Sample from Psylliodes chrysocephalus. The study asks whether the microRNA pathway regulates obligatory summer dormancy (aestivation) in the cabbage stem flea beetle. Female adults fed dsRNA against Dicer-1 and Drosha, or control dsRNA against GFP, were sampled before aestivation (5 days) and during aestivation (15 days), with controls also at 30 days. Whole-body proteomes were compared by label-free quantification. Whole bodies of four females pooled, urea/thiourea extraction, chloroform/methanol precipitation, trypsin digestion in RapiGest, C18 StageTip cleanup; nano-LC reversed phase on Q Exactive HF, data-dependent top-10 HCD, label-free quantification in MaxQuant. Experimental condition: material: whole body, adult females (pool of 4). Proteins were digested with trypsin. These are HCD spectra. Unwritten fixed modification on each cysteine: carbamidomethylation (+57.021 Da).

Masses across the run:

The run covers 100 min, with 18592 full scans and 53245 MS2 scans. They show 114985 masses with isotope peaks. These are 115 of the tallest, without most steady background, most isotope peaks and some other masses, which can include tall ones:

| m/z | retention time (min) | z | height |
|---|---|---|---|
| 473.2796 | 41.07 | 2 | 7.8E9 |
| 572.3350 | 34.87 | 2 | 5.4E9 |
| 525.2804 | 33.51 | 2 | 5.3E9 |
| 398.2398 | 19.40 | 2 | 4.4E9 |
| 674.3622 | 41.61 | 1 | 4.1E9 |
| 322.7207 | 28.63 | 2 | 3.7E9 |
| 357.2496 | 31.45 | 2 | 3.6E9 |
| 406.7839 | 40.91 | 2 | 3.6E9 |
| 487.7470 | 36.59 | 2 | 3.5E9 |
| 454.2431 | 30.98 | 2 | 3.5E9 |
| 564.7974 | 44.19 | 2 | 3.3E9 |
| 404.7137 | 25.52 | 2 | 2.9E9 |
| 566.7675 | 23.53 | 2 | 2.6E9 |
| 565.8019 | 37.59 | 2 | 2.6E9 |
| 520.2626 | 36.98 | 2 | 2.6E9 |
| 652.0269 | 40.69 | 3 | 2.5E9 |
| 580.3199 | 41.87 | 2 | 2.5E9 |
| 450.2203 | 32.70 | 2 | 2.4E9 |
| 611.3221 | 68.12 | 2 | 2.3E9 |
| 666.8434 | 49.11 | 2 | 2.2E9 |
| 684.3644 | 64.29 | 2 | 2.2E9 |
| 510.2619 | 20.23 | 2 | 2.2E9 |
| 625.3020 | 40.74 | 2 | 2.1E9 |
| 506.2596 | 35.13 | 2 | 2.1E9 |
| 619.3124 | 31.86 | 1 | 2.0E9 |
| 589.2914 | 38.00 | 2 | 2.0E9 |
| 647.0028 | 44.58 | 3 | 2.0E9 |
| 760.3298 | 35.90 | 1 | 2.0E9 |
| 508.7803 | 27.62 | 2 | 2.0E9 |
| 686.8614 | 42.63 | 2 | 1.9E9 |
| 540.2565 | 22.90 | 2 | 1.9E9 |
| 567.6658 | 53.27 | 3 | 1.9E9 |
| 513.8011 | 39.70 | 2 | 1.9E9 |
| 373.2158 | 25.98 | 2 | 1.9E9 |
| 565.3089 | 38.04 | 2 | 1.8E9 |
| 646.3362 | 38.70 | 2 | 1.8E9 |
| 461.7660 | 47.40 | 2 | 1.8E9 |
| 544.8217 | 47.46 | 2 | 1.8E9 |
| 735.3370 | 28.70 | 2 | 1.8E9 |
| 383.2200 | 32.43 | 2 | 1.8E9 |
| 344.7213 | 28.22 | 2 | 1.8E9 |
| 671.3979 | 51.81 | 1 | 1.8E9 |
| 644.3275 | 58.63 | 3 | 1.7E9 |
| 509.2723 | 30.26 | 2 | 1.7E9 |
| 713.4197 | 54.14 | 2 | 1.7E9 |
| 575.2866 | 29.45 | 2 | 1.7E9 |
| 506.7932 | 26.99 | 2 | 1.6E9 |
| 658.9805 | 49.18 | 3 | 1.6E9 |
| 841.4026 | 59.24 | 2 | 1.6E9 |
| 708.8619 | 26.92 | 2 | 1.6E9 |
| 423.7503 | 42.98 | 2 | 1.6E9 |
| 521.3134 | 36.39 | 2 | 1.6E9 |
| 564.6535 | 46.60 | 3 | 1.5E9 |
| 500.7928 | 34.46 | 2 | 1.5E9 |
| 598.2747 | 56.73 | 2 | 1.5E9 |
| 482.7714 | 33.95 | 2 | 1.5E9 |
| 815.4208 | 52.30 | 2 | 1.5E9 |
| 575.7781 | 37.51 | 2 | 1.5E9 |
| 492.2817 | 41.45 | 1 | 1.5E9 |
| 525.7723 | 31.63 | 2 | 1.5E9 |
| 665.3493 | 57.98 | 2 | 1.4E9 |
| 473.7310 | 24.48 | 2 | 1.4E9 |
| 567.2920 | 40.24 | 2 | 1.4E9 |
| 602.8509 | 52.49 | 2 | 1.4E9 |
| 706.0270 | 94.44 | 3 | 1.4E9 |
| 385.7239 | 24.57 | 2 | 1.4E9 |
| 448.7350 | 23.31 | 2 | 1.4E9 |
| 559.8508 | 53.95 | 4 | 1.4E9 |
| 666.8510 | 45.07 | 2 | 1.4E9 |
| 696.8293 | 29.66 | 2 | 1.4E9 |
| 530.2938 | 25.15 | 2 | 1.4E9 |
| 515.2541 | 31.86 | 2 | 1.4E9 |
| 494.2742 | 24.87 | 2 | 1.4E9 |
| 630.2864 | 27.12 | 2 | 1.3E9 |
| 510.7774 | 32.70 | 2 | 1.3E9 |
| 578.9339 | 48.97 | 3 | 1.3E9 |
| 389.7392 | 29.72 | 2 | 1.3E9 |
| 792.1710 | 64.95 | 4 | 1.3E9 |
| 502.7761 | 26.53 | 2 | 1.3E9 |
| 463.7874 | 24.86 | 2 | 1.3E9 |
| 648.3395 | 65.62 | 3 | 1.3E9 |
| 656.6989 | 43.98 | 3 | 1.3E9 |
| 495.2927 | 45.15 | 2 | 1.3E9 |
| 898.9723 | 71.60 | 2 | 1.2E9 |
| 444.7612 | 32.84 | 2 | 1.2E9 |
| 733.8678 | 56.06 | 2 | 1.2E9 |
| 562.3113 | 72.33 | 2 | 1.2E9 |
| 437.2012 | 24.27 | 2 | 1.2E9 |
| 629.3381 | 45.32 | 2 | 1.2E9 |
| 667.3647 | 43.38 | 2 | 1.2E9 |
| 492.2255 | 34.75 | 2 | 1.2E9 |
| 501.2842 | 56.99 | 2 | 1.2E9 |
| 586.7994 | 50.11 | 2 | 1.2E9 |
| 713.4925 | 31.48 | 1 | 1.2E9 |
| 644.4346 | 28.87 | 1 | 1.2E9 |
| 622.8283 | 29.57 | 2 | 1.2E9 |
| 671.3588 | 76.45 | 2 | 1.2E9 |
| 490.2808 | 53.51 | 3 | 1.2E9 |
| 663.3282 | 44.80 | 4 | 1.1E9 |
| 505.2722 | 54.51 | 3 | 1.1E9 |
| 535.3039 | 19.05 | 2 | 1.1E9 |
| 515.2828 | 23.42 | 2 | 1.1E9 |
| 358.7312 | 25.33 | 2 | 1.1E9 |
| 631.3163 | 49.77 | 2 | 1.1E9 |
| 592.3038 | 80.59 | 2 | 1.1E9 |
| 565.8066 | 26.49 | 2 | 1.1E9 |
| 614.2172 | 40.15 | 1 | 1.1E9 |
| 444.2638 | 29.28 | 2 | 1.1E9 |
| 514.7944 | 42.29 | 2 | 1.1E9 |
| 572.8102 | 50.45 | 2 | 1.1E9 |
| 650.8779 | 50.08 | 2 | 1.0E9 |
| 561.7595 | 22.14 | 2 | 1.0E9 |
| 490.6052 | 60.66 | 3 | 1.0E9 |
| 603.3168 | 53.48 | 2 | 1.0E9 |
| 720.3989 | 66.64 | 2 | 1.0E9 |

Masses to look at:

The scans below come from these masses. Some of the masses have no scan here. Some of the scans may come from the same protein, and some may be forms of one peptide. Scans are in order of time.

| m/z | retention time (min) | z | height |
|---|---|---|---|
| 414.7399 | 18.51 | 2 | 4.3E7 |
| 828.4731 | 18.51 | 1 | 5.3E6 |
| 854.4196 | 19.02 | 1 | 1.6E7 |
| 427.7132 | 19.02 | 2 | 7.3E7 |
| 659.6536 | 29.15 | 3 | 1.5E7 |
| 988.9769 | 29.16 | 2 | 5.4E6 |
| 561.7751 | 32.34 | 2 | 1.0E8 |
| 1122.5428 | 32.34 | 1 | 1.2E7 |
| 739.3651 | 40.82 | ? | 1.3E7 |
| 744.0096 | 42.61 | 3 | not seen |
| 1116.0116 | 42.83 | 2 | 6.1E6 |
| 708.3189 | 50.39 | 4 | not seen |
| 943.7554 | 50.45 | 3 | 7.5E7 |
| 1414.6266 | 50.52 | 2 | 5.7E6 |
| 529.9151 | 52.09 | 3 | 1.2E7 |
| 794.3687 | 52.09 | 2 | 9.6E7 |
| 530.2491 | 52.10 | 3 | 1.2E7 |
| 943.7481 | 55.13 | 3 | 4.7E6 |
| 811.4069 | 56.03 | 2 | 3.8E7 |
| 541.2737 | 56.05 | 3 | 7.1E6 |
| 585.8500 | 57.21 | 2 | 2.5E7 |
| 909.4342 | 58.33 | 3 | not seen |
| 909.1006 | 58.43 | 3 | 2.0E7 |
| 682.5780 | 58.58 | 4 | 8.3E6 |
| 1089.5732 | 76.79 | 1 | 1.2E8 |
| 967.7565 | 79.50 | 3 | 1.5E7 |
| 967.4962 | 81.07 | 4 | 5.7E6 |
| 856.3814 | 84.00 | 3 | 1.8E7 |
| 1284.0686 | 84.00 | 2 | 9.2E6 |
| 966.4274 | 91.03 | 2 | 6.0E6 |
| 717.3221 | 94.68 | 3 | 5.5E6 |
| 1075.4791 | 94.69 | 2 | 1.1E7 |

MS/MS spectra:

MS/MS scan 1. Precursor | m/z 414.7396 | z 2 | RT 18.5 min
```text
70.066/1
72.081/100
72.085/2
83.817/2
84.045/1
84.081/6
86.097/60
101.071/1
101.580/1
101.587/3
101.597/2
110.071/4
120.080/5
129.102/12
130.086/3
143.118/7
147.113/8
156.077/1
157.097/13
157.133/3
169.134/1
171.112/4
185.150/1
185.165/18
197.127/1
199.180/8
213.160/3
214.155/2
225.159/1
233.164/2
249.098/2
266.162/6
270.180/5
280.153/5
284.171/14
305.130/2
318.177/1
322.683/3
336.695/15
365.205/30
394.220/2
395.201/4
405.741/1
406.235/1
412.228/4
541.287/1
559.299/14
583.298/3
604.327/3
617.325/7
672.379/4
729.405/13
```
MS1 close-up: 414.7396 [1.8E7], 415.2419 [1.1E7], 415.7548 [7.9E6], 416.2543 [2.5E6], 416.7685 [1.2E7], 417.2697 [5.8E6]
Proposed sequence: VGLFQHK (prob. 99%)
Peak annotations: 147.113 y1 | 284.171 y2 | 412.228 y3 | 559.299 y4 | 280.153 y4(2+) | 672.379 y5 | 336.695 y5(2+) | 729.405 y6 | 365.205 y6(2+) | 157.097 b2 | 270.180 b3 | 130.086 y1-NH3 | 266.162 y2-H2O | 394.220 y3-H2O | 395.201 y3-NH3 | 541.287 y4-H2O | 129.102 a2 | 143.118 GL-CO internal | 171.112 GL internal | 72.081 imm(V) | 84.045 imm(Q-NH3) | 84.081 imm(K-NH3) | 86.097 imm(L/I) | 101.071 imm(Q) | 110.071 imm(H) | 120.080 imm(F)

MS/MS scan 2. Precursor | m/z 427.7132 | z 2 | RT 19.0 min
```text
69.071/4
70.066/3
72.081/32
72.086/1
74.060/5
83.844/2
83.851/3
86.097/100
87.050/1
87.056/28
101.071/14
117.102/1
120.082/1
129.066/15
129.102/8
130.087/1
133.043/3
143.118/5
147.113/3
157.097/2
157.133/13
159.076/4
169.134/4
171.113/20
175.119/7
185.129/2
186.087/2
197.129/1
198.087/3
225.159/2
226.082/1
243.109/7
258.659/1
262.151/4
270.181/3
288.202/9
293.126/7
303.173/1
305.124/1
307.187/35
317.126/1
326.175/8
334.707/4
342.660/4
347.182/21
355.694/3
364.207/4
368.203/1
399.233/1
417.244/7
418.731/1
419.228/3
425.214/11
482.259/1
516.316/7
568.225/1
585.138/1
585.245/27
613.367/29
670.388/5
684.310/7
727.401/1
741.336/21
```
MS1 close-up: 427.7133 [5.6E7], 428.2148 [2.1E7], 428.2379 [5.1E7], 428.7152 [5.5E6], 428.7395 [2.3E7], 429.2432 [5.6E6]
Proposed sequence: IGVCYSR (prob. 99%)
Peak annotations: 175.119 y1 | 262.151 y2 | 425.214 y3 | 585.245 y4 | 293.126 y4(2+) | 684.310 y5 | 342.660 y5(2+) | 741.336 y6 | 171.113 b2 | 270.181 b3 | 143.118 a2 | 129.102 GV-CO internal | 157.097 GV internal | 317.126 GVC internal | 72.081 imm(V) | 86.097 imm(L/I) | 133.043 imm(C(cam))

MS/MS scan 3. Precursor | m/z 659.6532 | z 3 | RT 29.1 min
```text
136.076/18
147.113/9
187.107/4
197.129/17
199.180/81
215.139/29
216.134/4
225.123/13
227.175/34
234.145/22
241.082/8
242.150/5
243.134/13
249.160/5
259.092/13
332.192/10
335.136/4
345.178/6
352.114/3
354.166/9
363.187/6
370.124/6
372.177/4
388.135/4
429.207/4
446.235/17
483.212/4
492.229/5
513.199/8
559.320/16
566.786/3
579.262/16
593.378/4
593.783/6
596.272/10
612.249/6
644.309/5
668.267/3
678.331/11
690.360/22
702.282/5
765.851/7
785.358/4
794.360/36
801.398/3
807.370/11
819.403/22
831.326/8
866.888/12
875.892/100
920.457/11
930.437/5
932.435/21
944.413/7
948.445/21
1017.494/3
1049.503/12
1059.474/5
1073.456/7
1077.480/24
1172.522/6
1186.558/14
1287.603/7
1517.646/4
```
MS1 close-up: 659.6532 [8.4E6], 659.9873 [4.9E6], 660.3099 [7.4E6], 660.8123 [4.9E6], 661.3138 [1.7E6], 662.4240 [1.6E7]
Proposed sequence: ILYGNETHEIEVSEESK (prob. 99%)
Peak annotations: 147.113 y1 | 234.145 y2 | 363.187 y3 | 492.229 y4 | 579.262 y5 | 678.331 y6 | 807.370 y7 | 920.457 y8 | 1049.503 y9 | 1186.558 y10 | 593.783 y10(2+) | 1287.603 y11 | 644.309 y11(2+) | 765.851 y13(2+) | 794.360 y14(2+) | 875.892 y15(2+) | 932.435 y16(2+) | 227.175 b2 | 216.134 y2-H2O | 345.178 y3-H2O | 785.358 y14-H2O(2+) | 866.888 y15-H2O(2+) | 199.180 a2 | 187.107 VS internal | 215.139 EI-CO internal | 225.123 EI-H2O internal | 241.082 EE-H2O internal | 243.134 EI internal | 259.092 EE internal | 335.136 YGN internal | 354.166 EIE-H2O internal | 372.177 EIE internal | 136.076 imm(Y)

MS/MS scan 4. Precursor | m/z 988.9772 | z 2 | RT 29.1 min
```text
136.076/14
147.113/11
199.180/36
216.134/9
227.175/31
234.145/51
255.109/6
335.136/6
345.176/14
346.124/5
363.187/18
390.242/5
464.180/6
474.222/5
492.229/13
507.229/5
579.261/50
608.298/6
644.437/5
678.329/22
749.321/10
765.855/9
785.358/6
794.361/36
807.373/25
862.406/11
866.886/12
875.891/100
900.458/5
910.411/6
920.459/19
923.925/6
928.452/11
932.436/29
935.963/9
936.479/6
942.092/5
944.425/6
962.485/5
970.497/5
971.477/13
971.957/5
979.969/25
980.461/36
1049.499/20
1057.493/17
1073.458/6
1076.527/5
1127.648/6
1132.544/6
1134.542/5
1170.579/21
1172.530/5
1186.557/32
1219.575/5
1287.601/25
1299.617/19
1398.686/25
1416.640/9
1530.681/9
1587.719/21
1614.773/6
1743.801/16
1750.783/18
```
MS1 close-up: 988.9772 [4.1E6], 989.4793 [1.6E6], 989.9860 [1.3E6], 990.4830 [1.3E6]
The same neutral mass as scan 3, at another charge and at about the same time. Shared peaks include that scan's y8, y9, y10, y11, y13(2+), y14(2+), y15(2+) and y16(2+).
Proposed sequence: ILYGNETHEIEVSEESK (prob. 99%)
Peak annotations: 147.113 y1 | 234.145 y2 | 363.187 y3 | 492.229 y4 | 579.261 y5 | 678.329 y6 | 807.373 y7 | 920.459 y8 | 1049.499 y9 | 1186.557 y10 | 1287.601 y11 | 1416.640 y12 | 1530.681 y13 | 765.855 y13(2+) | 1587.719 y14 | 794.361 y14(2+) | 1750.783 y15 | 875.891 y15(2+) | 932.436 y16(2+) | 227.175 b2 | 390.242 b3 | 928.452 b8 | 1057.493 b9 | 1170.579 b10 | 1299.617 b11 | 1398.686 b12 | 1614.773 b14 | 1743.801 b15 | 216.134 y2-H2O | 345.176 y3-H2O | 474.222 y4-H2O | 785.358 y14-H2O(2+) | 866.886 y15-H2O(2+) | 923.925 y16-NH3(2+) | 199.180 a2 | 900.458 a8 | 979.969 prec-H2O(2+) | 980.461 prec-NH3(2+) | 335.136 YGN internal | 346.124 SEE internal | 464.180 YGNE internal | 136.076 imm(Y)

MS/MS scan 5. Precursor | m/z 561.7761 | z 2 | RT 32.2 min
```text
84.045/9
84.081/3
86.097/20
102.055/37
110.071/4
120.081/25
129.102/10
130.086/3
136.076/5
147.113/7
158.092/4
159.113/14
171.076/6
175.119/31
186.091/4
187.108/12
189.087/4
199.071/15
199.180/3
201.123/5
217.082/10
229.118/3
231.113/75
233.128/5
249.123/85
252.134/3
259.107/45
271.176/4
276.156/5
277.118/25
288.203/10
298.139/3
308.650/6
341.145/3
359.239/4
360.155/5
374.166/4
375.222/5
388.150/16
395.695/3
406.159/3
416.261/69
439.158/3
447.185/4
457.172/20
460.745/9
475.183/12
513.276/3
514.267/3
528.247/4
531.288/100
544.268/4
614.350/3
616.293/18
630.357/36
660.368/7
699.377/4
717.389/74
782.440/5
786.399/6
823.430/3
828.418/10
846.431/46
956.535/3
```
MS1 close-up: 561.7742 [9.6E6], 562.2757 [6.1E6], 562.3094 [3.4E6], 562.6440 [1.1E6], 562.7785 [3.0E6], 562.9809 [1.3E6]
Proposed sequence: EFESVDGALR (prob. 99%)
Peak annotations: 175.119 y1 | 288.203 y2 | 359.239 y3 | 416.261 y4 | 531.288 y5 | 630.357 y6 | 717.389 y7 | 846.431 y8 | 277.118 b2 | 406.159 b3 | 158.092 y1-NH3 | 271.176 y2-NH3 | 513.276 y5-H2O | 514.267 y5-NH3 | 699.377 y7-H2O | 828.418 y8-H2O | 259.107 b2-H2O | 388.150 b3-H2O | 475.183 b4-H2O | 102.055 a1 | 249.123 a2 | 159.113 SV-CO internal | 187.108 SV internal | 189.087 ES-CO internal | 199.071 ES-H2O internal | 217.082 ES internal | 84.045 imm(E-H2O) | 86.097 imm(L/I) | 120.081 imm(F)

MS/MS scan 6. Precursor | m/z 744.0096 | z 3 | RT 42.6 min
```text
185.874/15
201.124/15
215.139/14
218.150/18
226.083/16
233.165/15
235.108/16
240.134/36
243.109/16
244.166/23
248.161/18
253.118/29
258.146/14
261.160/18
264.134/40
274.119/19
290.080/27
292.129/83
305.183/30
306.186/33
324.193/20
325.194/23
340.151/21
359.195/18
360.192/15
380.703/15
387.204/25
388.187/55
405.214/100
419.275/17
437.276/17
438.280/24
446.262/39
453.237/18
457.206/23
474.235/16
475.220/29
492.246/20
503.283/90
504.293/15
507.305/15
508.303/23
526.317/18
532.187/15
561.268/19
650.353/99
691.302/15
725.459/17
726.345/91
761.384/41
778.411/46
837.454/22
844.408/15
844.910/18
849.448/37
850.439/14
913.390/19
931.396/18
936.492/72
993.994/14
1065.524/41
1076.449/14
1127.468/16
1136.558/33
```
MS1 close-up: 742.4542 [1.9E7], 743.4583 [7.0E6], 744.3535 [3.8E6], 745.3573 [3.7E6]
Proposed sequence: EKTPWCEYAESAQFGPTTK (prob. 99%)
Peak annotations: 248.161 y2 | 446.262 y4 | 503.283 y5 | 650.353 y6 | 778.411 y7 | 849.448 y8 | 1065.524 y10 | 1136.558 y11 | 258.146 b2 | 359.195 b3 | 931.396 b7 | 761.384 y7-NH3 | 380.703 y7-H2O(2+) | 240.134 b2-H2O | 913.390 b7-H2O | 1076.449 b8-H2O

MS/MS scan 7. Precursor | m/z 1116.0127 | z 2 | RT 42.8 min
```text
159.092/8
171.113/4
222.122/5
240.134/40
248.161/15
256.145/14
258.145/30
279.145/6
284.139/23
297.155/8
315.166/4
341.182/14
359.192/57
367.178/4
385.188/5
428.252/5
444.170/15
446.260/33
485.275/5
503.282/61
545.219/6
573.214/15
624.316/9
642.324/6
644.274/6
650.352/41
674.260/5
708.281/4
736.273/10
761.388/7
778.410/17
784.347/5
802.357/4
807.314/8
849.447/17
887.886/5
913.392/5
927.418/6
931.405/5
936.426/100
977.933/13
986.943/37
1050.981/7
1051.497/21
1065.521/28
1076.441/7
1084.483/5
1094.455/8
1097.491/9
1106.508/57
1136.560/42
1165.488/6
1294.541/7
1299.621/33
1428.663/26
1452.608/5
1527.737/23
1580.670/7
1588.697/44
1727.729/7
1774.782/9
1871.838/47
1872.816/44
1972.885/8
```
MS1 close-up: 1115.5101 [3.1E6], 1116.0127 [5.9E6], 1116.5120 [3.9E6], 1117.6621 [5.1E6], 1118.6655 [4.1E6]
Proposed sequence: EKTPWCEYAESAQFGPTTK as its M+1 isotope (prob. 99%)
Peak annotations: 248.161 y2 | 446.260 y4 | 503.282 y5 | 650.352 y6 | 778.410 y7 | 849.447 y8 | 1065.521 y10 | 1136.560 y11 | 1299.621 y12 | 1428.663 y13 | 1588.697 y14 | 1774.782 y15 | 887.886 y15(2+) | 1871.838 y16 | 936.426 y16(2+) | 1972.885 y17 | 986.943 y17(2+) | 1050.981 y18(2+) | 258.145 b2 | 359.192 b3 | 642.324 b5 | 802.357 b6 | 931.405 b7 | 1094.455 b8 | 1165.488 b9 | 1294.541 b10 | 1452.608 b12 | 1580.670 b13 | 1727.729 b14 | 428.252 y4-H2O | 485.275 y5-H2O | 761.388 y7-NH3 | 927.418 y16-H2O(2+) | 977.933 y17-H2O(2+) | 240.134 b2-H2O | 341.182 b3-H2O | 624.316 b5-H2O | 784.347 b6-H2O | 913.392 b7-H2O | 1076.441 b8-H2O | 1106.508 prec-H2O(2+) | 256.145 PW-CO internal | 284.139 PW internal | 367.178 TPW-H2O internal | 385.188 TPW internal | 444.170 PWC internal | 545.219 TPWC internal | 573.214 PWCE internal | 736.273 PWCEY internal | 807.314 PWCEYA internal | 159.092 imm(W)

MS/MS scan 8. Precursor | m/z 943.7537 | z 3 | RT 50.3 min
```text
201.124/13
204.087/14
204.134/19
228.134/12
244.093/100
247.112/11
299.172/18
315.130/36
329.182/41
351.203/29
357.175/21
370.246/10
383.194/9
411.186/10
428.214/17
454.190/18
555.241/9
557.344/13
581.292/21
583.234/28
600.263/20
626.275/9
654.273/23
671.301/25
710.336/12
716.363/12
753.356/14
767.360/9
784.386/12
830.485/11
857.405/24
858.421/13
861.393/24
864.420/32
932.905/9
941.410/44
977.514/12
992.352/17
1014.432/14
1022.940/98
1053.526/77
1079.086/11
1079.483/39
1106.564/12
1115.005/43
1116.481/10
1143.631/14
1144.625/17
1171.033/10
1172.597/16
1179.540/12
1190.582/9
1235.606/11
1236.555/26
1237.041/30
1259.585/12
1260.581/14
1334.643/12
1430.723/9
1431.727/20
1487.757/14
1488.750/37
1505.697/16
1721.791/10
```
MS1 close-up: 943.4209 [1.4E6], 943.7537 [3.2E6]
Proposed sequence: AGDINEAIYCSEGNSGHPVFETEFGK as its M+1 isotope (prob. 99%)
Peak annotations: 204.134 y2 | 351.203 y3 | 581.292 y5 | 710.336 y6 | 857.405 y7 | 1053.526 y9 | 1190.582 y10 | 1334.643 y12 | 1505.697 y14 | 753.356 y14(2+) | 1721.791 y16 | 861.393 y16(2+) | 941.410 y17(2+) | 1022.940 y18(2+) | 1079.483 y19(2+) | 1115.005 y20(2+) | 1236.555 y22(2+) | 244.093 b3 | 357.175 b4 | 600.263 b6 | 671.301 b7 | 784.386 b8 | 1014.432 y18-NH3(2+) | 454.190 b5-NH3 | 583.234 b6-NH3 | 654.273 b7-NH3 | 767.360 b8-NH3 | 329.182 a4 | 228.134 IN internal | 315.130 NEA internal | 428.214 INEA internal

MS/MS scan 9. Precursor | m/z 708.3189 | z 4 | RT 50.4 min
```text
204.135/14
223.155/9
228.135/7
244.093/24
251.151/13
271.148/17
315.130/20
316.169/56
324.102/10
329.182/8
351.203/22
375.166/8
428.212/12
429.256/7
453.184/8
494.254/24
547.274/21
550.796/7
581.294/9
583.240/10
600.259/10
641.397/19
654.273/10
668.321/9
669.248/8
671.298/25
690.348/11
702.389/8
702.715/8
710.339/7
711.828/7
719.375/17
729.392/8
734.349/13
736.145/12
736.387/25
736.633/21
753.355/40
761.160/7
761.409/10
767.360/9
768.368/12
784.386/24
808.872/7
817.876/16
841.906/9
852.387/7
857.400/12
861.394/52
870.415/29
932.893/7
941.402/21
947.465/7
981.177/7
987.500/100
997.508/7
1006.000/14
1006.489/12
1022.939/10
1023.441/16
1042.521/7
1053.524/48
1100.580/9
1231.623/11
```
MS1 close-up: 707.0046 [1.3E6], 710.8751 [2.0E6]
Proposed sequence: AGDINEAIYCSEGNSGHPVFETEFGK as its M+2 isotope (prob. 99%)
Peak annotations: 204.135 y2 | 351.203 y3 | 581.294 y5 | 710.339 y6 | 857.400 y7 | 1053.524 y9 | 753.355 y14(2+) | 817.876 y15(2+) | 861.394 y16(2+) | 941.402 y17(2+) | 1022.939 y18(2+) | 244.093 b3 | 600.259 b6 | 671.298 b7 | 784.386 b8 | 808.872 y15-H2O(2+) | 852.387 y16-H2O(2+) | 932.893 y17-NH3(2+) | 583.240 b6-NH3 | 654.273 b7-NH3 | 767.360 b8-NH3 | 315.130 NEA internal | 428.212 INEA internal | 768.368 b8-NH3 13C | 1023.441 y18(2+) 13C

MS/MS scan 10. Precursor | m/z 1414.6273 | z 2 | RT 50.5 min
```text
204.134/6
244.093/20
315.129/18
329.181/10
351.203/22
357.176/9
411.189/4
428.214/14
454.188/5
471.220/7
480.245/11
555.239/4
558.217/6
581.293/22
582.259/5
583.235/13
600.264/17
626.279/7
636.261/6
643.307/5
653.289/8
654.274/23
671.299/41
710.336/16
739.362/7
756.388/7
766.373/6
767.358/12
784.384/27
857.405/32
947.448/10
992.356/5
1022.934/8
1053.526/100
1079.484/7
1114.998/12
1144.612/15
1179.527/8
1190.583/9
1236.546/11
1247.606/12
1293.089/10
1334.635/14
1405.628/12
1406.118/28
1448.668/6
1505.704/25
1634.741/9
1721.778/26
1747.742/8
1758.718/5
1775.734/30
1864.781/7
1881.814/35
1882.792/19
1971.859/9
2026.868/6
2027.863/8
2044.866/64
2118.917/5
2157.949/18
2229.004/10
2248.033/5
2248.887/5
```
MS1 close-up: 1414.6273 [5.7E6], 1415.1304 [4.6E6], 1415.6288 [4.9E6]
Proposed sequence: AGDINEAIYCSEGNSGHPVFETEFGK (prob. 99%)
Peak annotations: 204.134 y2 | 351.203 y3 | 480.245 y4 | 581.293 y5 | 710.336 y6 | 857.405 y7 | 1053.526 y9 | 1190.583 y10 | 1247.606 y11 | 1334.635 y12 | 1448.668 y13 | 1505.704 y14 | 1634.741 y15 | 1721.778 y16 | 1881.814 y17 | 2044.866 y18 | 1022.934 y18(2+) | 2157.949 y19 | 1079.484 y19(2+) | 2229.004 y20 | 1114.998 y20(2+) | 1179.527 y21(2+) | 1236.546 y22(2+) | 1293.089 y23(2+) | 244.093 b3 | 357.176 b4 | 471.220 b5 | 600.264 b6 | 671.299 b7 | 784.384 b8 | 947.448 b9 | 1775.734 b17 | 1971.859 b19 | 2118.917 b20 | 1864.781 y17-NH3 | 2026.868 y18-H2O | 2027.863 y18-NH3 | 454.188 b5-NH3 | 583.235 b6-NH3 | 653.289 b7-H2O | 654.274 b7-NH3 | 766.373 b8-H2O | 767.358 b8-NH3 | 1758.718 b17-NH3 | 329.181 a4 | 643.307 a7 | 756.388 a8 | 1747.742 a17 | 1405.628 prec-H2O(2+) | 1406.118 prec-NH3(2+) | 315.129 NEA internal | 428.214 INEA internal

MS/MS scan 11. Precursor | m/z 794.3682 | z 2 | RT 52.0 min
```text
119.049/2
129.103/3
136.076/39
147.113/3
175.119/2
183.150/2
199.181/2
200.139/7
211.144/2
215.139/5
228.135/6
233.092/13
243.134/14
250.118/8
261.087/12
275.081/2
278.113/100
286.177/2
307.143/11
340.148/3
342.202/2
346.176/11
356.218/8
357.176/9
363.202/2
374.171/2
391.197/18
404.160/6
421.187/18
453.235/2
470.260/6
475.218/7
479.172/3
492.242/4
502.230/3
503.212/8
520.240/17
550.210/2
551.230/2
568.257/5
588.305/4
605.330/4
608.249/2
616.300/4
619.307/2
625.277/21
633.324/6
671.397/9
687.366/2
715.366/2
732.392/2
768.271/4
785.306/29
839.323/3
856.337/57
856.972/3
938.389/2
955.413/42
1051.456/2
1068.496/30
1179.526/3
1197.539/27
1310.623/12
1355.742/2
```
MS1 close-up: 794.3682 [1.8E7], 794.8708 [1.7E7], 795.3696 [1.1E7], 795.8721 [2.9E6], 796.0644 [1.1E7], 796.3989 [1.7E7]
Proposed sequence: YNIELVACGFNCK (prob. 99%)
Peak annotations: 147.113 y1 | 307.143 y2 | 421.187 y3 | 568.257 y4 | 625.277 y5 | 785.306 y6 | 856.337 y7 | 955.413 y8 | 1068.496 y9 | 1197.539 y10 | 1310.623 y11 | 278.113 b2 | 391.197 b3 | 520.240 b4 | 633.324 b5 | 732.392 b6 | 129.103 y1-H2O | 404.160 y3-NH3 | 551.230 y4-NH3 | 608.249 y5-NH3 | 839.323 y7-NH3 | 938.389 y8-NH3 | 1179.526 y10-H2O | 261.087 b2-NH3 | 374.171 b3-NH3 | 502.230 b4-H2O | 503.212 b4-NH3 | 616.300 b5-NH3 | 715.366 b6-NH3 | 250.118 a2 | 363.202 a3 | 492.242 a4 | 605.330 a5 | 200.139 NI-CO internal | 215.139 IE-CO internal | 228.135 NI internal | 243.134 IE internal | 275.081 NC internal | 342.202 ELV internal | 356.218 IEL internal | 357.176 NIE internal | 470.260 NIEL internal | 479.172 CGFN internal | 136.076 imm(Y)

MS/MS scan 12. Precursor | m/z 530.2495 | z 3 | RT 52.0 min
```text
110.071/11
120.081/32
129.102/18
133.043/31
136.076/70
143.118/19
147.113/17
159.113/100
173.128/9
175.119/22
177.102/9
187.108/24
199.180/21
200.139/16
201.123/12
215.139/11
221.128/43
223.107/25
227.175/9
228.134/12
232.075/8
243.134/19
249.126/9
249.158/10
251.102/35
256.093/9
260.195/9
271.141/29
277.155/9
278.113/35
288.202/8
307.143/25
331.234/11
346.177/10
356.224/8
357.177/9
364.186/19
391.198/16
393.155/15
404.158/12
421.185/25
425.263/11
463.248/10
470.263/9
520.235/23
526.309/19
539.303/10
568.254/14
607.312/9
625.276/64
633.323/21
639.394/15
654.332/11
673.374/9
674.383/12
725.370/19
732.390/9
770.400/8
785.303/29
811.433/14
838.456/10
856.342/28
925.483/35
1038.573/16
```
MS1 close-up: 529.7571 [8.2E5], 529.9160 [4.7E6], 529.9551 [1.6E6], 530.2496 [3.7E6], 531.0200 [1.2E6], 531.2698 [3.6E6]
Proposed sequence: YNIELVACGFNCK as its M+1 isotope (prob. 99%)
Peak annotations: 147.113 y1 | 307.143 y2 | 421.185 y3 | 568.254 y4 | 625.276 y5 | 785.303 y6 | 393.155 y6(2+) | 856.342 y7 | 278.113 b2 | 391.198 b3 | 520.235 b4 | 633.323 b5 | 732.390 b6 | 129.102 y1-H2O | 404.158 y3-NH3 | 357.177 NIE internal | 470.263 NIEL internal | 120.081 imm(F) | 133.043 imm(C(cam)) | 136.076 imm(Y)

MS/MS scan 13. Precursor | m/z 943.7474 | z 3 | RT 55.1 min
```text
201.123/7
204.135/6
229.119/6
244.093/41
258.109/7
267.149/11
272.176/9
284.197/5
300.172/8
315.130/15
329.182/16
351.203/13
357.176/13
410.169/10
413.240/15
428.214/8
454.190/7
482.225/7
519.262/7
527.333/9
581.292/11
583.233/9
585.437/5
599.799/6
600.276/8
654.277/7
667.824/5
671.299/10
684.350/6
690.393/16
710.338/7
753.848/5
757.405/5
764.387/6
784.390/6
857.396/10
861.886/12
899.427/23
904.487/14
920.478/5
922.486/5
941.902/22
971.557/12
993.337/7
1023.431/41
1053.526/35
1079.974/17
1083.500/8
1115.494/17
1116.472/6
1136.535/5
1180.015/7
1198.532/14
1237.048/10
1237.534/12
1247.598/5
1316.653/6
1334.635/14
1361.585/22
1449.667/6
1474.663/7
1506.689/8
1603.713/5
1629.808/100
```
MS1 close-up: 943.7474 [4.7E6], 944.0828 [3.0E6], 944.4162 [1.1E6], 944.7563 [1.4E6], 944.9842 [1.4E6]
Compared with scan 10, the neutral mass is about 0.98 Da heavier. Recurring here: that scan's y2, y3, y5, y6, y7, y9, y11 and y12. Moved by the same mass, divided by the ion's charge: that scan's y13 to 1449.667, y14 to 1506.689, y18(2+) to 1023.431, y19(2+) to 1079.974, y20(2+) to 1115.494.
Proposed sequence: AGDINEAIYCSEGN[+0.9840]SGHPVFETEFGK (prob. 99%)
Peak annotations: 204.135 y2 | 351.203 y3 | 581.292 y5 | 710.338 y6 | 857.396 y7 | 1053.526 y9 | 1247.598 y11 | 1334.635 y12 | 667.824 y12(2+) | 1449.667 y13 | 1506.689 y14 | 753.848 y14(2+) | 861.886 y16(2+) | 941.902 y17(2+) | 1023.431 y18(2+) | 1079.974 y19(2+) | 1115.494 y20(2+) | 1180.015 y21(2+) | 1237.048 y22(2+) | 244.093 b3 | 357.176 b4 | 671.299 b7 | 784.390 b8 | 454.190 b5-NH3 | 583.233 b6-NH3 | 654.277 b7-NH3 | 1116.472 b21-NH3(2+) | 329.182 a4 | 201.123 DI-CO internal | 229.119 DI internal | 315.130 NEA internal | 428.214 INEA internal

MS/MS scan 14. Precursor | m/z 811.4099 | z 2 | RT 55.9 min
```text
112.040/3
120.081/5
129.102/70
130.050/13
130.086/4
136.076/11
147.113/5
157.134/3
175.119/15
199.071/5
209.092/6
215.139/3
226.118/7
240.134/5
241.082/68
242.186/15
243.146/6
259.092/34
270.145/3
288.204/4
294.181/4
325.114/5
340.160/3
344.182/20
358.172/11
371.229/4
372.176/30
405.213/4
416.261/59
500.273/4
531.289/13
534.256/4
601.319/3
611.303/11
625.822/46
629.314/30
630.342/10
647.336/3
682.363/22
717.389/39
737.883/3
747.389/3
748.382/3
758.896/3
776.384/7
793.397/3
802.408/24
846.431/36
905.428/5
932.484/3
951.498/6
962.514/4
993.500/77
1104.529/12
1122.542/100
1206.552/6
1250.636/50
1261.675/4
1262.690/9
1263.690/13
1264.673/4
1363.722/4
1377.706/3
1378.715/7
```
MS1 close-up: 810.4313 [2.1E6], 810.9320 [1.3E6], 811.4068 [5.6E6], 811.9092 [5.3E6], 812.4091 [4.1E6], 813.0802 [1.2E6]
Compared with scan 5, this peptide measures about 499.27 Da heavier. Recurring here: scan 5's y1, y2, y4, y5, y7 and y8. Moved by the same mass: scan 5's b2 to 776.384 (b6 here), b3 to 905.428 (b7 here).
Proposed sequence: [+42.0106]-SEIKEFESVDGALR (prob. 99%)
Peak annotations: 175.119 y1 | 288.204 y2 | 416.261 y4 | 531.289 y5 | 717.389 y7 | 846.431 y8 | 993.500 y9 | 1122.542 y10 | 1250.636 y11 | 625.822 y11(2+) | 1363.722 y12 | 682.363 y12(2+) | 130.050 b1 | 259.092 b2 | 372.176 b3 | 500.273 b4 | 629.314 b5 | 776.384 b6 | 905.428 b7 | 1206.552 b10 | 1104.529 y10-H2O | 737.883 y13-H2O(2+) | 241.082 b2-H2O | 611.303 b5-H2O | 344.182 a3 | 601.319 a5 | 748.382 a6 | 802.408 prec-H2O(2+) | 242.186 IK internal | 371.229 EIK internal | 405.213 KEF internal | 534.256 KEFE internal | 120.081 imm(F)

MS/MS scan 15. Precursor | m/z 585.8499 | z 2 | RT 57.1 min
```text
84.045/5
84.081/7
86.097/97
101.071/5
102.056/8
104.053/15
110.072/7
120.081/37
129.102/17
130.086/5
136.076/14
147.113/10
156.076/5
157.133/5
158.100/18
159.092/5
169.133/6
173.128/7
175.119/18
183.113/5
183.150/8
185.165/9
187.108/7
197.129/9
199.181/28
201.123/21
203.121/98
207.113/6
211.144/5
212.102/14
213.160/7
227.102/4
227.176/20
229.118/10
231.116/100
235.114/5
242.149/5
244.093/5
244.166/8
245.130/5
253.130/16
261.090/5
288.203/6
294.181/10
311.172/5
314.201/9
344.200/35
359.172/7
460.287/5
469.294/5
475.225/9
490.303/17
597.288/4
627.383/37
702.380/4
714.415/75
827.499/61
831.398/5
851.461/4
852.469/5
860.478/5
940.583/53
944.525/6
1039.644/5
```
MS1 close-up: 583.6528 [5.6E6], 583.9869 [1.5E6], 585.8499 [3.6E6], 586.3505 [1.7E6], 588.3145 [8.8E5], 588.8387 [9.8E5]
Proposed sequence: MVIISPILER (prob. 99%)
Peak annotations: 175.119 y1 | 627.383 y5 | 714.415 y6 | 827.499 y7 | 940.583 y8 | 1039.644 y9 | 231.116 b2 | 344.200 b3 | 203.121 a2 | 173.128 IS-CO internal | 183.113 IS-H2O internal | 183.150 PI-CO internal | 185.165 VI-CO internal | 199.181 II-CO internal | 201.123 IS internal | 211.144 PI internal | 213.160 VI internal | 227.176 II internal | 84.045 imm(E-H2O) | 86.097 imm(L/I) | 102.056 imm(E) | 104.053 imm(M)

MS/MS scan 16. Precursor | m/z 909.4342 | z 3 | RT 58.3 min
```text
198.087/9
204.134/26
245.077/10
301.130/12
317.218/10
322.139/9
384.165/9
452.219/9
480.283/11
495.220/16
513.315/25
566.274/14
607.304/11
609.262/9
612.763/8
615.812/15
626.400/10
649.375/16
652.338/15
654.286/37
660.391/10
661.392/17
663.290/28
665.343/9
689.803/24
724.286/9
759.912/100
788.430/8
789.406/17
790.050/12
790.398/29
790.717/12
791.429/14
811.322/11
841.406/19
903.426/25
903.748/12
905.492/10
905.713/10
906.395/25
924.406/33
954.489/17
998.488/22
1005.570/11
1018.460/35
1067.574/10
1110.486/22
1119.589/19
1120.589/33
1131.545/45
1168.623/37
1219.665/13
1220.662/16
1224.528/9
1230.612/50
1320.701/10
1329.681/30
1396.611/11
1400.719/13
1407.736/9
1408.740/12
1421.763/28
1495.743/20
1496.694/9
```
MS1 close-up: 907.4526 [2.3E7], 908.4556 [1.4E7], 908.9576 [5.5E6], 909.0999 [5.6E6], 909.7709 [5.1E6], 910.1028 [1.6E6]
Proposed sequence: DEIHNDSIWNTAVVIDNHGDYLGK as its M+1 isotope (prob. 99%)
Peak annotations: 204.134 y2 | 317.218 y3 | 480.283 y4 | 903.426 y8 | 452.219 y8(2+) | 1018.460 y9 | 1131.545 y10 | 566.274 y10(2+) | 1230.612 y11 | 615.812 y11(2+) | 1329.681 y12 | 665.343 y12(2+) | 1400.719 y13 | 790.050 y21(3+) | 245.077 b2 | 495.220 b4 | 609.262 b5 | 724.286 b6 | 811.322 b7 | 924.406 b8 | 1110.486 b9 | 1224.528 b10 | 612.763 b10(2+) | 663.290 b11(2+) | 1396.611 b12 | 906.395 b8-H2O | 654.286 b11-H2O(2+) | 689.803 b12-H2O(2+) | 301.130 WN internal

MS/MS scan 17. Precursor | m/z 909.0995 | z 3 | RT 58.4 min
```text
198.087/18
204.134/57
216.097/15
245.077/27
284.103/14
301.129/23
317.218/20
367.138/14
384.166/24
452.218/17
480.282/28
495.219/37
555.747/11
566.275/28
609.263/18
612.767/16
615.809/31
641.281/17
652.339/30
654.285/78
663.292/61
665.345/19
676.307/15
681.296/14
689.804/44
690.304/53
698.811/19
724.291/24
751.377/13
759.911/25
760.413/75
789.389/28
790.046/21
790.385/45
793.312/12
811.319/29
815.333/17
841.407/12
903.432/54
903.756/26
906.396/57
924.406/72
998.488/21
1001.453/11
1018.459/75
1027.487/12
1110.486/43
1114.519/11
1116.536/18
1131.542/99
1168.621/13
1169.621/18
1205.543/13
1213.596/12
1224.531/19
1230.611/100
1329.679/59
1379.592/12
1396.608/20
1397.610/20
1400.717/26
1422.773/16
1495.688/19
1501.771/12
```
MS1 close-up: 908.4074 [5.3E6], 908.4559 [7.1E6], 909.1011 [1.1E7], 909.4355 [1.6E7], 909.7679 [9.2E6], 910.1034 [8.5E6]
Proposed sequence: DEIHNDSIWNTAVVIDNHGDYLGK (prob. 99%)
Peak annotations: 204.134 y2 | 317.218 y3 | 480.282 y4 | 789.389 y7 | 903.432 y8 | 452.218 y8(2+) | 1018.459 y9 | 1131.542 y10 | 566.275 y10(2+) | 1230.611 y11 | 615.809 y11(2+) | 1329.679 y12 | 665.345 y12(2+) | 1400.717 y13 | 1501.771 y14 | 790.046 y21(3+) | 245.077 b2 | 495.219 b4 | 609.263 b5 | 724.291 b6 | 811.319 b7 | 924.406 b8 | 1110.486 b9 | 555.747 b9(2+) | 1224.531 b10 | 612.767 b10(2+) | 663.292 b11(2+) | 1396.608 b12 | 698.811 b12(2+) | 1495.688 b13 | 1114.519 y10-NH3 | 1213.596 y11-NH3 | 793.312 b7-H2O | 906.396 b8-H2O | 654.285 b11-H2O(2+) | 1379.592 b12-NH3 | 689.804 b12-H2O(2+) | 690.304 b12-NH3(2+) | 198.087 NT-H2O internal | 216.097 NT internal | 301.129 WN internal | 367.138 HND internal | 790.385 y21(3+) 13C | 1397.610 b12 13C

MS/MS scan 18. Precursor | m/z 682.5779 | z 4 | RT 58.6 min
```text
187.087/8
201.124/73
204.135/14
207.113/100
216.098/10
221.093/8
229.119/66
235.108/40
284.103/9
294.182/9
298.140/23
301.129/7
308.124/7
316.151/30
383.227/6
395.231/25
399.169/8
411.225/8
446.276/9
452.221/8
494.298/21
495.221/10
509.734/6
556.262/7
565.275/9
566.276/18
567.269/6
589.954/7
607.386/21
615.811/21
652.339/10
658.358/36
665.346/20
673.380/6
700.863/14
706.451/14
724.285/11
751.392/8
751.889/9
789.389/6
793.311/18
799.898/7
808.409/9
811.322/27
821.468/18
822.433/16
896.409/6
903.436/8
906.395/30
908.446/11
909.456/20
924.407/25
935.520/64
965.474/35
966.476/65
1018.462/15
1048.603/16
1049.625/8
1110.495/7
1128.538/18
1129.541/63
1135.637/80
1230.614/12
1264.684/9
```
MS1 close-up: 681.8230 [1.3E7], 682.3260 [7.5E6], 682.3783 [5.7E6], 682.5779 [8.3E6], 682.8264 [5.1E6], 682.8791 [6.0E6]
Proposed sequence: DEIHNDSIWNTAVVIDNHGDYLGK as its M+2 isotope (prob. 99%)
Peak annotations: 204.135 y2 | 789.389 y7 | 903.436 y8 | 452.221 y8(2+) | 1018.462 y9 | 509.734 y9(2+) | 566.276 y10(2+) | 1230.614 y11 | 615.811 y11(2+) | 665.346 y12(2+) | 700.863 y13(2+) | 751.392 y14(2+) | 808.409 y15(2+) | 495.221 b4 | 724.285 b6 | 811.322 b7 | 924.407 b8 | 1110.495 b9 | 799.898 y15-NH3(2+) | 793.311 b7-H2O | 906.395 b8-H2O | 896.409 a8 | 298.140 DSI-H2O internal | 316.151 DSI internal | 751.889 y14(2+) 13C

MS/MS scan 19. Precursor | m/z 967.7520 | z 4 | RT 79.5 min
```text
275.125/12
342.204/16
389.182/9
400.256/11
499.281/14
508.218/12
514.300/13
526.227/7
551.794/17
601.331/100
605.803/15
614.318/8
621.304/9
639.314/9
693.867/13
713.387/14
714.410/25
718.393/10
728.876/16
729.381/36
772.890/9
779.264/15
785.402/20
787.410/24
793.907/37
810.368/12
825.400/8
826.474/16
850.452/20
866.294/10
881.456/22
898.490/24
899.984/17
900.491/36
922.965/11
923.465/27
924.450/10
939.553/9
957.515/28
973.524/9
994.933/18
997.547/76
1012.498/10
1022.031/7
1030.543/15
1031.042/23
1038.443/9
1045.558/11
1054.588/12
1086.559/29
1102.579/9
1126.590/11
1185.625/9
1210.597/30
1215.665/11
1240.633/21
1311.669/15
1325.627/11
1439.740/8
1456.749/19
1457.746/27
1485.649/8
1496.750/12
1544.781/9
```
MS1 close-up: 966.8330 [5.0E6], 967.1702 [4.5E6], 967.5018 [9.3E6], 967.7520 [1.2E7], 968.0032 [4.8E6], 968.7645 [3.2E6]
Proposed sequence: HHPVNSLIFGLNGAEIVFNPAAAGGAANEPLWPIESR as its M+2 isotope (prob. 99%)
Peak annotations: 601.331 y5 | 787.410 y6 | 900.491 y7 | 997.547 y8 | 499.281 y8(2+) | 1126.590 y9 | 1240.633 y10 | 1311.669 y11 | 1439.740 y13 | 1496.750 y14 | 275.125 b2 | 785.402 b7 | 898.490 b8 | 1045.558 b9 | 1102.579 b10 | 551.794 b10(2+) | 1215.665 b11 | 693.867 b13(2+) | 729.381 b14(2+) | 793.907 b15(2+) | 850.452 b16(2+) | 899.984 b17(2+) | 973.524 b18(2+) | 1030.543 b19(2+) | 1185.625 b23(2+) | 881.456 b8-NH3 | 1022.031 b19-NH3(2+) | 342.204 EIV internal | 1031.042 b19(2+) 13C

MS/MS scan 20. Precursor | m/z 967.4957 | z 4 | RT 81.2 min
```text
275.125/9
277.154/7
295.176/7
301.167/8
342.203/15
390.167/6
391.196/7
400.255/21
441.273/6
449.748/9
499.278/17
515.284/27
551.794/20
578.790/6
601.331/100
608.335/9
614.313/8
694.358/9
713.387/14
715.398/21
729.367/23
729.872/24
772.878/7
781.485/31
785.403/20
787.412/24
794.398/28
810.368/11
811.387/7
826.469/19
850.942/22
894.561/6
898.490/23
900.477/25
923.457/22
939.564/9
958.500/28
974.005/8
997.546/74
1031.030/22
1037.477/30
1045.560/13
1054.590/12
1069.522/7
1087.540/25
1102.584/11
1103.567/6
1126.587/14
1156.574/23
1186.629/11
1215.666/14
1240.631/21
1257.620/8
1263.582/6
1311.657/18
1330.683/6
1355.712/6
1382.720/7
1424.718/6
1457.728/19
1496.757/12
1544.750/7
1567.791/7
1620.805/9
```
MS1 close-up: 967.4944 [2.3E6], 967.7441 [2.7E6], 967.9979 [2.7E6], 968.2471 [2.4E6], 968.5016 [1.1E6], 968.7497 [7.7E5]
Proposed sequence: HHPVNSLIFGLN[+0.9840]GAEIVFNPAAAGGAANEPLWPIESR (prob. 98%)
Peak annotations: 391.196 y3 | 601.331 y5 | 301.167 y5(2+) | 787.412 y6 | 997.546 y8 | 499.278 y8(2+) | 1126.587 y9 | 1240.631 y10 | 1311.657 y11 | 1382.720 y12 | 1496.757 y14 | 1567.791 y15 | 275.125 b2 | 785.403 b7 | 898.490 b8 | 449.748 b8(2+) | 1045.560 b9 | 1102.584 b10 | 551.794 b10(2+) | 1215.666 b11 | 608.335 b11(2+) | 1330.683 b12 | 694.358 b13(2+) | 729.872 b14(2+) | 794.398 b15(2+) | 850.942 b16(2+) | 974.005 b18(2+) | 1031.030 b19(2+) | 1620.805 y16-H2O | 342.203 EIV internal

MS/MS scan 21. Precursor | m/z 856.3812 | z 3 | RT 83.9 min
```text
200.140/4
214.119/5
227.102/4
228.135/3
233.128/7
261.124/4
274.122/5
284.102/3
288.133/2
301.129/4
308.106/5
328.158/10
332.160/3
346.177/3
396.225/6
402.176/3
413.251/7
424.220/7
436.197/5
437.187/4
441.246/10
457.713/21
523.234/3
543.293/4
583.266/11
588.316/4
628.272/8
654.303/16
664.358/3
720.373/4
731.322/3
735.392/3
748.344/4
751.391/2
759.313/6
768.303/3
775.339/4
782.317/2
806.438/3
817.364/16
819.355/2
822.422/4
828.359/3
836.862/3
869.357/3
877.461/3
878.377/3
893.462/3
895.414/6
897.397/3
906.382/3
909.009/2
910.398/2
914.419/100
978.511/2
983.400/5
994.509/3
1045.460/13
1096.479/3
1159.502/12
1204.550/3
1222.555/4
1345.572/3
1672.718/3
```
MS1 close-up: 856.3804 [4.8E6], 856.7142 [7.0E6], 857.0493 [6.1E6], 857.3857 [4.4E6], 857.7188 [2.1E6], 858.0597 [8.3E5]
Proposed sequence: GGVNIFCFPETWNMPYAFCTR (prob. 99%)
Peak annotations: 436.197 y3 | 583.266 y4 | 654.303 y5 | 817.364 y6 | 914.419 y7 | 457.713 y7(2+) | 1045.460 y8 | 523.234 y8(2+) | 1159.502 y9 | 1345.572 y10 | 1672.718 y13 | 836.862 y13(2+) | 910.398 y14(2+) | 214.119 b3 | 328.158 b4 | 441.246 b5 | 588.316 b6 | 748.344 b7 | 895.414 b8 | 1222.555 b11 | 897.397 y7-NH3 | 828.359 y13-NH3(2+) | 424.220 b5-NH3 | 731.322 b7-NH3 | 1204.550 b11-H2O | 413.251 a5 | 200.140 NI-CO internal | 227.102 PE internal | 228.135 NI internal | 233.128 PY-CO internal | 261.124 PY internal | 288.133 TW internal | 301.129 WN internal | 308.106 FC internal | 332.160 PYA internal | 402.176 TWN internal | 628.272 PETWN internal | 759.313 PETWNM internal

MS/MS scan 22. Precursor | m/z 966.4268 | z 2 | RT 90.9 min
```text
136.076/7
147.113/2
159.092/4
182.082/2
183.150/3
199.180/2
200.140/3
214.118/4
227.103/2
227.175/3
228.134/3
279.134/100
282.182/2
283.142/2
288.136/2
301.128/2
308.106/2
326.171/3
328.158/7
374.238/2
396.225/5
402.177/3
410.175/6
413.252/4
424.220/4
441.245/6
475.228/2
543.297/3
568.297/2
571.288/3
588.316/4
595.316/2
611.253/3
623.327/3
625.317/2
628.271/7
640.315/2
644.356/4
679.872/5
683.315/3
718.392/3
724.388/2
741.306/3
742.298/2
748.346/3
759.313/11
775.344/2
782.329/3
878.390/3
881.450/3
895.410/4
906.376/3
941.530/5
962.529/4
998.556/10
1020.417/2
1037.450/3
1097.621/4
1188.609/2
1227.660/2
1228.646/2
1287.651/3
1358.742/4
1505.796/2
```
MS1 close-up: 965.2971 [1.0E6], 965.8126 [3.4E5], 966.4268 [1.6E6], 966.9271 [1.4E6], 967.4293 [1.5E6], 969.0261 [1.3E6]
Relative to scan 21, the neutral mass is about 635.28 Da lighter. Recurring here: scan 21's b3, b4, b5, b6, b7 and b8. Shifted by that mass: that scan's y6 to 182.082 (y1 here), y7 to 279.134 (y2 here), y8 to 410.175 (y3 here), y13 to 1037.450 (y8 here).
Proposed sequence: GGVNIFCFPETWNMPY (prob. 99%)
Peak annotations: 182.082 y1 | 279.134 y2 | 410.175 y3 | 1037.450 y8 | 214.118 b3 | 328.158 b4 | 441.245 b5 | 588.316 b6 | 748.346 b7 | 895.410 b8 | 1020.417 y8-NH3 | 424.220 b5-NH3 | 571.288 b6-NH3 | 878.390 b8-NH3 | 413.252 a5 | 200.140 NI-CO internal | 227.103 PE internal | 228.134 NI internal | 288.136 TW internal | 301.128 WN internal | 308.106 FC internal | 402.177 TWN internal | 628.271 PETWN internal | 759.313 PETWNM internal | 136.076 imm(Y) | 159.092 imm(W)

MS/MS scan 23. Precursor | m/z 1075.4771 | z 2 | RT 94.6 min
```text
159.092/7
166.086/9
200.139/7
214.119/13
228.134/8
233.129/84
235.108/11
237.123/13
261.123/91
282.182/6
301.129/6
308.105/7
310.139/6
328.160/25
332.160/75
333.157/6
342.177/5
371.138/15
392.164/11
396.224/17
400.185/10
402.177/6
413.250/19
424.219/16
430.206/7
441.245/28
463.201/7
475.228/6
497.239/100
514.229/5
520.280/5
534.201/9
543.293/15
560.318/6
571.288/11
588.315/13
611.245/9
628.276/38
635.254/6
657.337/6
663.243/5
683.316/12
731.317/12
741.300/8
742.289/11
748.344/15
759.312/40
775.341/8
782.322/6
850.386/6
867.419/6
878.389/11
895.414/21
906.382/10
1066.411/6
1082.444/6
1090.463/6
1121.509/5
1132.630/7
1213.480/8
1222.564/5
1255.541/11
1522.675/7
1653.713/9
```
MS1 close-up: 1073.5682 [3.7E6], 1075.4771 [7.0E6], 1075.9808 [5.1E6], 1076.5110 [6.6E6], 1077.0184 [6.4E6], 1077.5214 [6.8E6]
Compared with scan 22, the neutral mass is about 218.10 Da heavier. Recurring here: that scan's b3, b4, b5, b6, b7 and b8. Shifted by that mass: that scan's y1 to 400.185 (y3 here), y2 to 497.239 (y4 here), y3 to 628.276 (y5 here), y8 to 1255.541 (y10 here).
Proposed sequence: GGVNIFCFPETWNMPYAF (prob. 99%)
Peak annotations: 166.086 y1 | 237.123 y2 | 400.185 y3 | 497.239 y4 | 628.276 y5 | 1255.541 y10 | 214.119 b3 | 328.160 b4 | 441.245 b5 | 588.315 b6 | 748.344 b7 | 895.414 b8 | 1121.509 b10 | 1222.564 b11 | 1522.675 b13 | 1653.713 b14 | 424.219 b5-NH3 | 571.288 b6-NH3 | 731.317 b7-NH3 | 878.389 b8-NH3 | 413.250 a5 | 560.318 a6 | 867.419 a8 | 332.160 PYA internal | 392.164 MPY internal | 402.177 TWN internal | 463.201 MPYA internal | 514.229 PETW internal | 534.201 CFPE internal | 759.312 PETWNM internal | 159.092 imm(W)

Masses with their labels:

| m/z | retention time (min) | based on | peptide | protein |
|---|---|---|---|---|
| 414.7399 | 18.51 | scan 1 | VGLFQHK | Beta-ureidopropionase (A0A9P0G6J3) |
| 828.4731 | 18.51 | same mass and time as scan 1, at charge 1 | VGLFQHK | Beta-ureidopropionase (A0A9P0G6J3) |
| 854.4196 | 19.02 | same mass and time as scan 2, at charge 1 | IGVCYSR | Beta-ureidopropionase (A0A9P0G6J3) |
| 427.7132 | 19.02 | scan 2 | IGVCYSR | Beta-ureidopropionase (A0A9P0G6J3) |
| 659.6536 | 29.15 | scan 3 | ILYGNETHEIEVSEESK | Beta-ureidopropionase (A0A9P0G6J3) |
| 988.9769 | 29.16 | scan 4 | ILYGNETHEIEVSEESK | Beta-ureidopropionase (A0A9P0G6J3) |
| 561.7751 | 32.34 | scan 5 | EFESVDGALR | Beta-ureidopropionase (A0A9P0G6J3) |
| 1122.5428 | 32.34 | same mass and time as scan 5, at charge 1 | EFESVDGALR | Beta-ureidopropionase (A0A9P0G6J3) |
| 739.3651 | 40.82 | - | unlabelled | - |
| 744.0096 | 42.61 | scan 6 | EKTPWCEYAESAQFGPTTK | Beta-ureidopropionase (A0A9P0G6J3) |
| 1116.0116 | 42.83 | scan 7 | EKTPWCEYAESAQFGPTTK as its M+1 isotope | Beta-ureidopropionase (A0A9P0G6J3) |
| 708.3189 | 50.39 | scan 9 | AGDINEAIYCSEGNSGHPVFETEFGK as its M+2 isotope | Beta-ureidopropionase (A0A9P0G6J3) |
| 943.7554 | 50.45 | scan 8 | AGDINEAIYCSEGNSGHPVFETEFGK as its M+1 isotope | Beta-ureidopropionase (A0A9P0G6J3) |
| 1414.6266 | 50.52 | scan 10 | AGDINEAIYCSEGNSGHPVFETEFGK | Beta-ureidopropionase (A0A9P0G6J3) |
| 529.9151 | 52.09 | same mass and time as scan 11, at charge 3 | YNIELVACGFNCK | Beta-ureidopropionase (A0A9P0G6J3) |
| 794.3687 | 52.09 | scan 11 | YNIELVACGFNCK | Beta-ureidopropionase (A0A9P0G6J3) |
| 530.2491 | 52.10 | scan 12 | YNIELVACGFNCK as its M+1 isotope | Beta-ureidopropionase (A0A9P0G6J3) |
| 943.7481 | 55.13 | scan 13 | AGDINEAIYCSEGN[+0.9840]SGHPVFETEFGK | Beta-ureidopropionase (A0A9P0G6J3) |
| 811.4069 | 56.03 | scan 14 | [+42.0106]-SEIKEFESVDGALR | Beta-ureidopropionase (A0A9P0G6J3) |
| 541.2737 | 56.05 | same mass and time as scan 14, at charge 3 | [+42.0106]-SEIKEFESVDGALR | Beta-ureidopropionase (A0A9P0G6J3) |
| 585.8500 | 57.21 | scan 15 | MVIISPILER | Beta-ureidopropionase (A0A9P0G6J3) |
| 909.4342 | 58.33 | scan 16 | DEIHNDSIWNTAVVIDNHGDYLGK as its M+1 isotope | Beta-ureidopropionase (A0A9P0G6J3) |
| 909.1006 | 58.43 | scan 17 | DEIHNDSIWNTAVVIDNHGDYLGK | Beta-ureidopropionase (A0A9P0G6J3) |
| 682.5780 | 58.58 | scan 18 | DEIHNDSIWNTAVVIDNHGDYLGK as its M+2 isotope | Beta-ureidopropionase (A0A9P0G6J3) |
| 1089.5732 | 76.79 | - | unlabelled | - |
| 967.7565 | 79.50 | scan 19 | HHPVNSLIFGLNGAEIVFNPAAAGGAANEPLWPIESR as its M+2 isotope | Beta-ureidopropionase (A0A9P0G6J3) |
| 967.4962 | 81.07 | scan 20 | HHPVNSLIFGLN[+0.9840]GAEIVFNPAAAGGAANEPLWPIESR | Beta-ureidopropionase (A0A9P0G6J3) |
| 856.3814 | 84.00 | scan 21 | GGVNIFCFPETWNMPYAFCTR | Beta-ureidopropionase (A0A9P0G6J3) |
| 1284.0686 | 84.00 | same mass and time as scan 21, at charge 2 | GGVNIFCFPETWNMPYAFCTR | Beta-ureidopropionase (A0A9P0G6J3) |
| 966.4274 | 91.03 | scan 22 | GGVNIFCFPETWNMPY | Beta-ureidopropionase (A0A9P0G6J3) |
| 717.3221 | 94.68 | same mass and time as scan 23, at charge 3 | GGVNIFCFPETWNMPYAF | Beta-ureidopropionase (A0A9P0G6J3) |
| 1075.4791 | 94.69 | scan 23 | GGVNIFCFPETWNMPYAF | Beta-ureidopropionase (A0A9P0G6J3) |

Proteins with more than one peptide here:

- Scans 1, 2, 3, 4, 5, 6, 7, 8, 9, 10, 11, 12, 13, 14, 15, 16, 17, 18, 19, 20, 21, 22 and 23: 14 peptides of Beta-ureidopropionase (PSYICH_LOCUS4799, A0A9P0G6J3). These scans cover residues 2-15, 28-44, 50-62, 74-80, 111-150, 161-194 and 203-272 of its 385 residues.